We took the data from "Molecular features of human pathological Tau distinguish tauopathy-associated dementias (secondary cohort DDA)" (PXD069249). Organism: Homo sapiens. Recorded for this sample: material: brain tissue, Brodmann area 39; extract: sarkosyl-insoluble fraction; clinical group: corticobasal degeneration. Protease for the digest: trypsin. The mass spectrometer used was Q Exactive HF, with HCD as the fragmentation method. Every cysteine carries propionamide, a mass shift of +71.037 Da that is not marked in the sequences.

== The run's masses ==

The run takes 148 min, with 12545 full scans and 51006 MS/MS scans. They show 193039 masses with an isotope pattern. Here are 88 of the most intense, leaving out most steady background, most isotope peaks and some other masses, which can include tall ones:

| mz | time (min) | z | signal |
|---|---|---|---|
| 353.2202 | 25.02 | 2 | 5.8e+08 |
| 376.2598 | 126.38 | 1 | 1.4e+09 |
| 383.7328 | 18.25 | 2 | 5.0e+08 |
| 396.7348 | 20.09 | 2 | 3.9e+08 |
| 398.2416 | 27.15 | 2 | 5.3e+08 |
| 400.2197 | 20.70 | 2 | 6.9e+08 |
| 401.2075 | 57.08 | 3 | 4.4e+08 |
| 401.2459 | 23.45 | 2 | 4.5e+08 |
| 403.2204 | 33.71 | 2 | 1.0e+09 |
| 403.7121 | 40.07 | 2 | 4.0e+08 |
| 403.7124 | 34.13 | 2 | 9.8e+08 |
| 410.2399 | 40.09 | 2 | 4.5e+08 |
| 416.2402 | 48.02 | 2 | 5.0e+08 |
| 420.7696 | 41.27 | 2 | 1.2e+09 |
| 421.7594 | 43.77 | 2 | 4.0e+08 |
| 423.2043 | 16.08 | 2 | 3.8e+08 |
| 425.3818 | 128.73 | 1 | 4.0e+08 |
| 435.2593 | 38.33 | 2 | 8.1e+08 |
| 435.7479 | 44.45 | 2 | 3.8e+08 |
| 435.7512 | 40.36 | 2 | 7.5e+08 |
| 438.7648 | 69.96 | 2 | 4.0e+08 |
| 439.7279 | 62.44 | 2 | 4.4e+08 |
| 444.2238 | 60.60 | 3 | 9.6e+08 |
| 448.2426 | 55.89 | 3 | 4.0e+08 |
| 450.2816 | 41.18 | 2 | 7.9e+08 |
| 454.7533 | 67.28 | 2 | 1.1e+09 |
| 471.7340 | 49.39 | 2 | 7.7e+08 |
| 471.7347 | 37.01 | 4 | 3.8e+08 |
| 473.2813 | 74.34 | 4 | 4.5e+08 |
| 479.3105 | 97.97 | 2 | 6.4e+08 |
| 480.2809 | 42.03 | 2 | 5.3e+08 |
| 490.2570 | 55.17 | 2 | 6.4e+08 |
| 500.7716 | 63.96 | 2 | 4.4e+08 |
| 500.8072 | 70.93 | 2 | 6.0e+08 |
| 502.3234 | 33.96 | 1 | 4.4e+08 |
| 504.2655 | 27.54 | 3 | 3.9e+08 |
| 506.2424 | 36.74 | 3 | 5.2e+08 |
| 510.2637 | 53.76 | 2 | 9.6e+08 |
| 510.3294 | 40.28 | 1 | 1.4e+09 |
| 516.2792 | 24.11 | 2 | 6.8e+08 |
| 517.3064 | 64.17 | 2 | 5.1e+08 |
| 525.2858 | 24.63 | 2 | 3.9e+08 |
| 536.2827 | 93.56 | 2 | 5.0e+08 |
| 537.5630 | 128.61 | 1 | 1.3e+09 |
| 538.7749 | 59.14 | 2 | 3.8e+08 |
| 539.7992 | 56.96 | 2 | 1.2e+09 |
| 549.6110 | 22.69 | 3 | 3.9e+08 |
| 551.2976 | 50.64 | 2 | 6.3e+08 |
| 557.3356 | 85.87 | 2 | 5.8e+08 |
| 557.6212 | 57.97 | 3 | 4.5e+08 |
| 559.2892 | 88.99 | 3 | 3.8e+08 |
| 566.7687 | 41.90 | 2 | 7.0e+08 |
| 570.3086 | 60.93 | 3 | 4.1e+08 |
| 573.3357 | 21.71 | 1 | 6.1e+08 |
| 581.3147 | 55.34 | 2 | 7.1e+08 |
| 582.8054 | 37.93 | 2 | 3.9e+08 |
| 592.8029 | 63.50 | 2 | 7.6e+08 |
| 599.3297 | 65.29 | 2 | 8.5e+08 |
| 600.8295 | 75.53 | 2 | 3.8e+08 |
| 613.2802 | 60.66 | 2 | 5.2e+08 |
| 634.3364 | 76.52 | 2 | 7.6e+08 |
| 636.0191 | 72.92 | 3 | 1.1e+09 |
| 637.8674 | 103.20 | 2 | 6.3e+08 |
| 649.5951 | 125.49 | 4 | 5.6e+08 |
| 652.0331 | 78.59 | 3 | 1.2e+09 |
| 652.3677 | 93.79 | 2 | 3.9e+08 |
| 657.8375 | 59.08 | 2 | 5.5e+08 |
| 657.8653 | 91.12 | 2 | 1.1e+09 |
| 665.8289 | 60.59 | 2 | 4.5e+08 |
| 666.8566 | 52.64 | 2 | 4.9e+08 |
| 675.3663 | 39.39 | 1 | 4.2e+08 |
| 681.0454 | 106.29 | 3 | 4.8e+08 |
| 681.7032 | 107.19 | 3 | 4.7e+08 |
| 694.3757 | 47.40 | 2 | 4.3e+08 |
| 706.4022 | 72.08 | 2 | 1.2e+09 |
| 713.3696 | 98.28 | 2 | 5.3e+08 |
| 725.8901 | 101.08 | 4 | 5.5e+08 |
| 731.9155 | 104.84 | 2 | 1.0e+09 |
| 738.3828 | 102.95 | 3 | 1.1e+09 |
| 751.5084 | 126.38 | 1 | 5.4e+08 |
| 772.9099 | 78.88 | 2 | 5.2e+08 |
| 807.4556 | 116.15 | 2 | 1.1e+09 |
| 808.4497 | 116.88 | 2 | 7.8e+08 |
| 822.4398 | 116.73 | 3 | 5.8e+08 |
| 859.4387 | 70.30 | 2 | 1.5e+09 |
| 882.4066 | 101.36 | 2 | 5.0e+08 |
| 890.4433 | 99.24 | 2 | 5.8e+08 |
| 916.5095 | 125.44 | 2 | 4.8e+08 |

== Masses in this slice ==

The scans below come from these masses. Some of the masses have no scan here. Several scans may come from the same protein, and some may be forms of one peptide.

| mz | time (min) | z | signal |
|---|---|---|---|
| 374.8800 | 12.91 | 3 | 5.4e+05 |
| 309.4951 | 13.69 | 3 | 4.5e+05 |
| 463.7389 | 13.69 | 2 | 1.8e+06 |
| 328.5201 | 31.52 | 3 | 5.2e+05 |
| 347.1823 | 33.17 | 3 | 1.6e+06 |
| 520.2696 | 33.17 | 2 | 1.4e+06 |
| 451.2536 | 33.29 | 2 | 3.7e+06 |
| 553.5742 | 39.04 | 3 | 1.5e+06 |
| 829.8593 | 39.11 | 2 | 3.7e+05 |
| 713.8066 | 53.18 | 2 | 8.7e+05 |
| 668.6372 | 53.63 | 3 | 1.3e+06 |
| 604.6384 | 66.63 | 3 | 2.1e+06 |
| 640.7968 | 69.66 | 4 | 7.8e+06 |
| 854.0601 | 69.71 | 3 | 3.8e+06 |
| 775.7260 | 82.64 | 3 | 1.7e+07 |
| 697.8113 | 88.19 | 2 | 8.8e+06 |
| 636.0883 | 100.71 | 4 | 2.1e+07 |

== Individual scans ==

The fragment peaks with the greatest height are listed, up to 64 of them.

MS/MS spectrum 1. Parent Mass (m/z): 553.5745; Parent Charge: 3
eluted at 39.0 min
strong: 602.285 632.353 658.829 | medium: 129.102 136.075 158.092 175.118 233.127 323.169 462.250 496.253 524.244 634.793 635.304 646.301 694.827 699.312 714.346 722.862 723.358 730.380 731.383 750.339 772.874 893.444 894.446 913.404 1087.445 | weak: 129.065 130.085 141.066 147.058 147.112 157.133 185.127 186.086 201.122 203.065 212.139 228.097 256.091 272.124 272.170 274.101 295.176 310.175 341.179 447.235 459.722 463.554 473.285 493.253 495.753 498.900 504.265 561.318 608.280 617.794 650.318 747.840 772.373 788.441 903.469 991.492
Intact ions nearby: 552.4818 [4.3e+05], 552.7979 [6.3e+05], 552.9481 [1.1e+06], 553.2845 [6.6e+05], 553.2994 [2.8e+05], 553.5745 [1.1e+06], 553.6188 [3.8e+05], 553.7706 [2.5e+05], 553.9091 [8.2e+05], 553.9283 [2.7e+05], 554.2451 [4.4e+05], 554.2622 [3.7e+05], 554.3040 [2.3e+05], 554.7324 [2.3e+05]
Assigned peaks:
147.112,y1
310.175,y2
447.235,y3
750.339,y6
913.404,y7
1087.445,y8
186.086,b2
129.102,y1-H2O
130.085,y1-NH3
158.092,a2
256.091,int. DGT-H2O
274.101,int. DGT
136.075,imm. Y
Hits:
1. NADGTICYDSTHYK (prob. 0.99)

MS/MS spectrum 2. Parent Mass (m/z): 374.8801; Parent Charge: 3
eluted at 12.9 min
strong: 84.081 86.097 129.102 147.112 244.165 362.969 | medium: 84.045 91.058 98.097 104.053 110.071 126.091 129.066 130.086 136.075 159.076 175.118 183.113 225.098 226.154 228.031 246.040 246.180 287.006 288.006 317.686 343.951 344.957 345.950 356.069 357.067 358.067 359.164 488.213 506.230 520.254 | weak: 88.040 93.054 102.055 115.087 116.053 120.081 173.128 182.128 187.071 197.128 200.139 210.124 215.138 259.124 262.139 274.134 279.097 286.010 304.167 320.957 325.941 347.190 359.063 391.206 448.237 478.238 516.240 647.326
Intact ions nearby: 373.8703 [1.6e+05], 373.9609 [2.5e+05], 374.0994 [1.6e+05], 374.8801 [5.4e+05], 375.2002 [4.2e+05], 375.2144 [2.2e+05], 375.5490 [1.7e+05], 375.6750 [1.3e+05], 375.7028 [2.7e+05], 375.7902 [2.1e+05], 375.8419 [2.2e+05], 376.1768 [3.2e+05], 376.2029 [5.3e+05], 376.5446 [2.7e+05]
Assigned peaks:
147.112,y1
246.180,y2
225.098,b2
129.102,y1-H2O
130.086,y1-NH3
274.134,b5-NH3++
84.045,imm. E-H2O
84.081,imm. K-NH3
86.097,imm. L/I
102.055,imm. E
110.071,imm. H
Hits:
1. SHKNPAEIVK (prob. 0.90)

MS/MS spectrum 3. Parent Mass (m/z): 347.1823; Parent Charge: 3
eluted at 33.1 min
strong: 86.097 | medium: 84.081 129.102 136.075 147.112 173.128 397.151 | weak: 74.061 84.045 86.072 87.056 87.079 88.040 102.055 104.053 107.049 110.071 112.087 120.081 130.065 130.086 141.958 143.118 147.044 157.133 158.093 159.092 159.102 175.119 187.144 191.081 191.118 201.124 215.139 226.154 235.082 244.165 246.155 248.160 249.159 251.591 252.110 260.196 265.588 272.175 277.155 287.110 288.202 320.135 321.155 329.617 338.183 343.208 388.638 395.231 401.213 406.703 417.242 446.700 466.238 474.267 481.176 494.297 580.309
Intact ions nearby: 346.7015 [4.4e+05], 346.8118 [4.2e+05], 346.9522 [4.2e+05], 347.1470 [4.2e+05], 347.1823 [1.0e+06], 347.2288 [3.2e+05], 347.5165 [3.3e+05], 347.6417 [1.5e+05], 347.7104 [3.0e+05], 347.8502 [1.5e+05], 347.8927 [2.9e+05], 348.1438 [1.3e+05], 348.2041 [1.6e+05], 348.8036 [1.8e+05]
Assigned peaks:
147.112,y1
74.061,y1++
260.196,y2
338.183,y5++
406.703,y6++
129.102,y1-H2O
130.086,y1-NH3
481.176,int. NHND
84.081,imm. K-NH3
86.097,imm. L/I
87.056,imm. N
88.040,imm. D
110.071,imm. H
159.092,imm. W
Hits:
1. LNHNDWIK (prob. 0.95)

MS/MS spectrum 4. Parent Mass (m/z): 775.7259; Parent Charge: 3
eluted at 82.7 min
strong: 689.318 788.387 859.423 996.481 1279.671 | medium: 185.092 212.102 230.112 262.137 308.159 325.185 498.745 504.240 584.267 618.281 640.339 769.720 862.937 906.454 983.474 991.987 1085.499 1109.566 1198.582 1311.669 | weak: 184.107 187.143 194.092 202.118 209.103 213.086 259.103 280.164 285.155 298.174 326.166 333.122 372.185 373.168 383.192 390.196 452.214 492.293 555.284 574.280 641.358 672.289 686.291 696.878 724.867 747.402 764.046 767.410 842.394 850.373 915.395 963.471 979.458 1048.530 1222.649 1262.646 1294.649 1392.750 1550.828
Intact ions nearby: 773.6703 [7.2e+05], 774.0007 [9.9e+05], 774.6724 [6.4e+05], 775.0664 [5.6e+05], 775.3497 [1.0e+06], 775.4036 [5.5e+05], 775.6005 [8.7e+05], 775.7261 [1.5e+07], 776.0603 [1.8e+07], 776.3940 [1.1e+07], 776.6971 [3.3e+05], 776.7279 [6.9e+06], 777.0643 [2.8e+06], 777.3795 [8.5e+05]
Assigned peaks:
262.137,y2
390.196,y3
504.240,y4
618.281,y5
689.318,y6
788.387,y7
859.423,y8
996.481,y9
498.745,y9++
1109.566,y10
555.284,y10++
1222.649,y11
1279.671,y12
640.339,y12++
1392.750,y13
696.878,y13++
747.402,y14++
1550.828,y15
862.937,y16++
906.454,y17++
963.471,y18++
991.987,y19++
1048.530,y20++
230.112,b2
372.185,y3-H2O
373.168,y3-NH3
672.289,y6-NH3
842.394,y8-NH3
979.458,y9-NH3
1262.646,y12-NH3
983.474,y19-NH3++
212.102,b2-H2O
213.086,b2-NH3
325.185,b3-H2O
326.166,b3-NH3
383.192,b4-NH3
584.267,b6-NH3
915.395,b9-H2O
1085.499,b11-H2O
1198.582,b12-H2O
1311.669,b13-H2O
724.867,b14-H2O++
202.118,a2
769.720,precursor-H2O+++
209.103,int. HA
259.103,int. GNS
285.155,int. IGN
333.122,int. CGT
Hits:
1. QTIGNSCGTIGLIHAVANNQDK (prob. 0.99)

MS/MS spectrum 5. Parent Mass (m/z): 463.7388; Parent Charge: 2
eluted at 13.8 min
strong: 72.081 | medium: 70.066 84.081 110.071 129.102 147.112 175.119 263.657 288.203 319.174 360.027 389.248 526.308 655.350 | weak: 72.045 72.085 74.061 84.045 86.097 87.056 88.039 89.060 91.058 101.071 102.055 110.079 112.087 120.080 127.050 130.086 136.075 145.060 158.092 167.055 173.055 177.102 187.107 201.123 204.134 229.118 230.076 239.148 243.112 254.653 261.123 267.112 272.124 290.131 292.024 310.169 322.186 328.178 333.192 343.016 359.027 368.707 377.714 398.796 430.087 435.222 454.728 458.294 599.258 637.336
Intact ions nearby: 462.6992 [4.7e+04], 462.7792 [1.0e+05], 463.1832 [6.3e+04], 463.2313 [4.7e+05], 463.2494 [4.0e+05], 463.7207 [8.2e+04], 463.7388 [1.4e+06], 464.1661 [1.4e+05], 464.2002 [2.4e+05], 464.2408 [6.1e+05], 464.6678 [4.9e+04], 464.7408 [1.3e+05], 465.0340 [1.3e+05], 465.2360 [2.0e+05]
Assigned peaks:
175.119,y1
288.203,y2
389.248,y3
526.308,y4
263.657,y4++
655.350,y5
328.178,y5++
377.714,y6++
435.222,y7++
173.055,b2
272.124,b3
158.092,y1-NH3
254.653,y4-H2O++
637.336,y5-H2O
319.174,y5-H2O++
368.707,y6-H2O++
145.060,a2
454.728,precursor-H2O++
201.123,int. VE-CO
229.118,int. VE
72.081,imm. V
74.061,imm. T
84.045,imm. E-H2O
86.097,imm. L/I
88.039,imm. D
102.055,imm. E
110.071,imm. H
112.087,imm. R-NH3
Hits:
1. GDVEHTIR (prob. 0.99)

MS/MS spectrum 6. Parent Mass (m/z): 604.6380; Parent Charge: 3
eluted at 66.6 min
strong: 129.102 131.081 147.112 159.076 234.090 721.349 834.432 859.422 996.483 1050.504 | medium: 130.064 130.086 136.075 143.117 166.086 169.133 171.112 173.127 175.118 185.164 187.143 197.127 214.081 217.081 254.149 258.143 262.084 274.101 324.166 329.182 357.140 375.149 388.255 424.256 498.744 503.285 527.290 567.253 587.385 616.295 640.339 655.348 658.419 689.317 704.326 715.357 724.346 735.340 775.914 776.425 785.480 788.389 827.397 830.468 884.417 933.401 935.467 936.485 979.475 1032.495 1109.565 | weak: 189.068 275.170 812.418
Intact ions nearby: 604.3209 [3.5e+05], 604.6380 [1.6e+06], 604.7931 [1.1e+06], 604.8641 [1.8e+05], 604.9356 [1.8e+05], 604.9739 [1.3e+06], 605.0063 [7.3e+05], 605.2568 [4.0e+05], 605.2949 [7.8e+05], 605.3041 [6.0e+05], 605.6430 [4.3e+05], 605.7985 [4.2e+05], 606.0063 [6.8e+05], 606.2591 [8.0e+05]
Relative to scan 4, the neutral mass is about 513.26 Da lighter. The peaks in common include that scan's y6, y7, y8, y9, y9++, y10 and y12++.
Assigned peaks:
147.112,y1
689.317,y6
788.389,y7
859.422,y8
996.483,y9
498.744,y9++
1109.565,y10
640.339,y12++
775.914,y15++
262.084,b2
129.102,y1-H2O
130.086,y1-NH3
935.467,b9-H2O
234.090,a2
329.182,int. GTIG
Hits:
1. SCGTIGLIHAVANNQDK (prob. 0.95)

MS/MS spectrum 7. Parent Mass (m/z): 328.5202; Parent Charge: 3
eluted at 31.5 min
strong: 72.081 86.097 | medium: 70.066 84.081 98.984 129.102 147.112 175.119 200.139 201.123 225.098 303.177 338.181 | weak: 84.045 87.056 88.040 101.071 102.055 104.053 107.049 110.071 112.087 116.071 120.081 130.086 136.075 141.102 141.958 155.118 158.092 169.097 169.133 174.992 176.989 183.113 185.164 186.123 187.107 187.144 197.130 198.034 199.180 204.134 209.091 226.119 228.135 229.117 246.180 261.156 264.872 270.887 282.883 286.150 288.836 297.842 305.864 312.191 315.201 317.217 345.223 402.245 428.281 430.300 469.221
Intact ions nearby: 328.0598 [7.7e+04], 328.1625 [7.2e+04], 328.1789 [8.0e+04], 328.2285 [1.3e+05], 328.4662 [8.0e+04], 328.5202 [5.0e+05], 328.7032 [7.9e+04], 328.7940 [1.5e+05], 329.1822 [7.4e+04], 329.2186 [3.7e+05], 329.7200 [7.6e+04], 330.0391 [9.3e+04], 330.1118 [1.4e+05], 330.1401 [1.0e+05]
Assigned peaks:
175.119,y1
303.177,y2
402.245,y3
225.098,b2
338.181,b3
469.221,b4
158.092,y1-NH3
286.150,y2-NH3
200.139,int. VQ-CO
228.135,int. VQ
72.081,imm. V
84.045,imm. Q-NH3
86.097,imm. L/I
101.071,imm. Q
104.053,imm. M
110.071,imm. H
112.087,imm. R-NH3
Hits:
1. SHIMLVQR (prob. 0.99)

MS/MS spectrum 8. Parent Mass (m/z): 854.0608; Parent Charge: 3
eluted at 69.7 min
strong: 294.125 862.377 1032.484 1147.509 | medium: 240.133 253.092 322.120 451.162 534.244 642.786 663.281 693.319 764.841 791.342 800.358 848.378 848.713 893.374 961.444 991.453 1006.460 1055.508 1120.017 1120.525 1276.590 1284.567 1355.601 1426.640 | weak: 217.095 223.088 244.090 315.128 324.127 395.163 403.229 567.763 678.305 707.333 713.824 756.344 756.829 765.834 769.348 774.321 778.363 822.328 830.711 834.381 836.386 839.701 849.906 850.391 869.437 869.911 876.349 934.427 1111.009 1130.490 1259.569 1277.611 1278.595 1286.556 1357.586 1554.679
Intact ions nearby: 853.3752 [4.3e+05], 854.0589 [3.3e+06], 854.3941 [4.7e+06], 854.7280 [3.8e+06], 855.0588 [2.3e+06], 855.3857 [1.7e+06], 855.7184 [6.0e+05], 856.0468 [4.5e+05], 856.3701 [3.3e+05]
Assigned peaks:
534.244,y4
663.281,y5
791.342,y6
862.377,y7
961.444,y8
1032.484,y9
1147.509,y10
1284.567,y11
642.786,y11++
1355.601,y12
678.305,y12++
1426.640,y13
713.824,y13++
869.911,y16++
934.427,y17++
991.453,y18++
1055.508,y19++
1120.017,y20++
322.120,b2
451.162,b3
893.374,b7
1006.460,b8
567.763,b9++
1276.590,b11
707.333,b12++
764.841,b13++
800.358,b14++
774.321,y6-NH3
1130.490,y10-NH3
1111.009,y20-H2O++
876.349,b7-NH3
1259.569,b11-NH3
294.125,a2
848.378,precursor-NH3+++
244.090,int. NE
253.092,int. HD
315.128,int. NEA
324.127,int. AHD
395.163,int. AAHD
848.713,precursor-NH3+++ M+1
1120.525,y20++ M+1
Hits:
1. CFEKNEAIQAAHDAVAQEGQCR (prob. 0.99)

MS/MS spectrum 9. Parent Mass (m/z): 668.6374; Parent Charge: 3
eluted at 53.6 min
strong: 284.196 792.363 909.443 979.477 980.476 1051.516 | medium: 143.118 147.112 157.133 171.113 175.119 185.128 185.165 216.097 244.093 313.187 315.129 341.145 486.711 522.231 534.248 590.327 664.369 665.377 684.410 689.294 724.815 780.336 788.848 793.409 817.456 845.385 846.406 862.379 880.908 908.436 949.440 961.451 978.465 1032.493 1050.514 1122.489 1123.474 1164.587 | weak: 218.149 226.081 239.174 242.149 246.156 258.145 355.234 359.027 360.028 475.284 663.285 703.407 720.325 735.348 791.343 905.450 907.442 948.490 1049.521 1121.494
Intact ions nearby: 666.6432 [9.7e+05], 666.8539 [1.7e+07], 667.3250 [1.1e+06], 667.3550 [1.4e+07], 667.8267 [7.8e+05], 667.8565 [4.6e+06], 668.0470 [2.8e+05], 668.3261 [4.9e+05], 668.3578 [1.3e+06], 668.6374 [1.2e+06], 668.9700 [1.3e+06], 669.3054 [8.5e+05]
Against scan 8, this peptide measures about 556.27 Da lighter. Recurring here: scan 8's y4, y5, y6, y7, y8 and y9. Moved by the same mass, divided by the ion's charge: scan 8's b13++ to 486.711 (b9++ here), b14++ to 522.231 (b10++ here).
Assigned peaks:
175.119,y1
534.248,y4
663.285,y5
791.343,y6
862.379,y7
961.451,y8
1032.493,y9
689.294,y12++
724.815,y13++
788.848,y14++
845.385,y15++
880.908,y16++
244.093,b2
315.129,b3
486.711,b9++
522.231,b10++
780.336,y14-NH3++
226.081,b2-H2O
216.097,a2
242.149,int. AVA
313.187,int. AIQ
Hits:
1. NEAIQAAHDAVAQEGQCR plus a sodium ion in place of a proton (+21.982 Da), site not determined (prob. 0.90)

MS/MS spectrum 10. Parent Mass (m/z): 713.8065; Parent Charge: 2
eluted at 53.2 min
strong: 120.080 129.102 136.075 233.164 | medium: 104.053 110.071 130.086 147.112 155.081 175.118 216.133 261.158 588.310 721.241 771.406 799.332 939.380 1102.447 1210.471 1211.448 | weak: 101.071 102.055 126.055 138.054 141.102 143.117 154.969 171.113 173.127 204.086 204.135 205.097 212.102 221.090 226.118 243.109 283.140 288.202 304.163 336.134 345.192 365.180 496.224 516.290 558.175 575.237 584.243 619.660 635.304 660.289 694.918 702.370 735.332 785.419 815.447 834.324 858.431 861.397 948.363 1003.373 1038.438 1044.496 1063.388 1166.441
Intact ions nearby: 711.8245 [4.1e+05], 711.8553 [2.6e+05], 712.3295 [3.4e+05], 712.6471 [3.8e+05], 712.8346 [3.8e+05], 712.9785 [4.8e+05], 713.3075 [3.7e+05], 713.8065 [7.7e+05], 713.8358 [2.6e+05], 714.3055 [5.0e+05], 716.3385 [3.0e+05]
Assigned peaks:
147.112,y1
365.180,y3
496.224,y4
799.332,y7
1003.373,y9
1166.441,y10
261.158,b2
129.102,y1-H2O
130.086,y1-NH3
735.332,y7-CH4SO
939.380,y9-CH4SO
1102.447,y10-CH4SO
233.164,a2
102.055,imm. E
104.053,imm. M
120.080,imm. F
136.075,imm. Y
Hits:
1. LFYGM[+15.9949]SSEMAM[+15.9949]K (prob. 0.90)
2. LFYGM[+15.9949]SSEM[+15.9949]AMK (prob. 0.10)

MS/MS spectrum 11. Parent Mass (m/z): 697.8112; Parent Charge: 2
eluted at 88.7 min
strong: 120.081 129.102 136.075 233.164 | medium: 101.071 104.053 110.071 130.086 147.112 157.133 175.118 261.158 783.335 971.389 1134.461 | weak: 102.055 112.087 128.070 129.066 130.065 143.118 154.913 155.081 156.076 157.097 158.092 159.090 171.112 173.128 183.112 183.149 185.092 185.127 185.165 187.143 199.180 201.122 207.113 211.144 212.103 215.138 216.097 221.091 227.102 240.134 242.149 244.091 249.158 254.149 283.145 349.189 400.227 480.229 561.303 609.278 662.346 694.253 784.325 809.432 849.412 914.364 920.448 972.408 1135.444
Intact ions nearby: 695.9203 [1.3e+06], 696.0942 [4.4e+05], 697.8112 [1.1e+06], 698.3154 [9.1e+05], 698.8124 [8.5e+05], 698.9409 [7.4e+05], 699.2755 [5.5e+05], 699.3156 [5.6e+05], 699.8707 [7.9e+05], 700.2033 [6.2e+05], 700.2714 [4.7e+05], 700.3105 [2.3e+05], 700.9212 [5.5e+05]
Compared with scan 10, the neutral mass is about 31.99 Da lighter. Recurring here: that scan's b2 and y1. Shifted by that mass: scan 10's y9 to 971.389, y10 to 1134.461.
Assigned peaks:
147.112,y1
349.189,y3
480.229,y4
609.278,y5
783.335,y7
914.364,y8
971.389,y9
1134.461,y10
261.158,b2
129.102,y1-H2O
130.086,y1-NH3
233.164,a2
221.091,int. YG
102.055,imm. E
104.053,imm. M
120.081,imm. F
136.075,imm. Y
Hits:
1. LFYGMSSEMAMK (prob. 0.99)

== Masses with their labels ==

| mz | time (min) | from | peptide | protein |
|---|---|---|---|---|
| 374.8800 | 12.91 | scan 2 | SHKNPAEIVK | CAB39L |
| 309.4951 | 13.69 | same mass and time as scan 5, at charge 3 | GDVEHTIR | GMPR2 |
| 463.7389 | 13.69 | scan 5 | GDVEHTIR | GMPR2 |
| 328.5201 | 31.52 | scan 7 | SHIMLVQR | NECAB1 |
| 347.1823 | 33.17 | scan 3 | LNHNDWIK | ATP6V1C1 |
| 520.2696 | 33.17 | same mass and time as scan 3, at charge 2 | LNHNDWIK | ATP6V1C1 |
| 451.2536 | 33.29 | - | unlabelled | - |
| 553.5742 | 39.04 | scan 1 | NADGTICYDSTHYK | AKR1A1 |
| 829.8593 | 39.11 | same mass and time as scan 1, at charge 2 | NADGTICYDSTHYK | AKR1A1 |
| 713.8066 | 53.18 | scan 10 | LFYGM[+15.9949]SSEMAM[+15.9949]K (site uncertain) | GMPR2 |
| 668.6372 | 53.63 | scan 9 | NEAIQAAHDAVAQEGQCR plus a sodium ion in place of a proton (+21.982 Da), site not determined | UCHL1 |
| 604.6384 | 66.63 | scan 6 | SCGTIGLIHAVANNQDK | UCHL1 |
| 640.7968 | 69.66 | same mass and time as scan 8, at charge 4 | CFEKNEAIQAAHDAVAQEGQCR | UCHL1 |
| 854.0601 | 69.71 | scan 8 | CFEKNEAIQAAHDAVAQEGQCR | UCHL1 |
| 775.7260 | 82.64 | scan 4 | QTIGNSCGTIGLIHAVANNQDK | UCHL1 |
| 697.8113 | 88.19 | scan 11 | LFYGMSSEMAMK | GMPR2 |
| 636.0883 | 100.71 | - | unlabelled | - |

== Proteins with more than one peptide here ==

- Scans 4, 6, 8 and 9: 4 peptides of Ubiquitin carboxyl-terminal hydrolase isozyme L1 (UCHL1, P09936). These scans cover residues 84-105 and 132-153 of its 223 residues.
- Scans 5, 10 and 11: 2 peptides of GMP reductase 2 (GMPR2, Q9P2T1). These scans cover residues 265-276 and 299-306 of its 348 residues.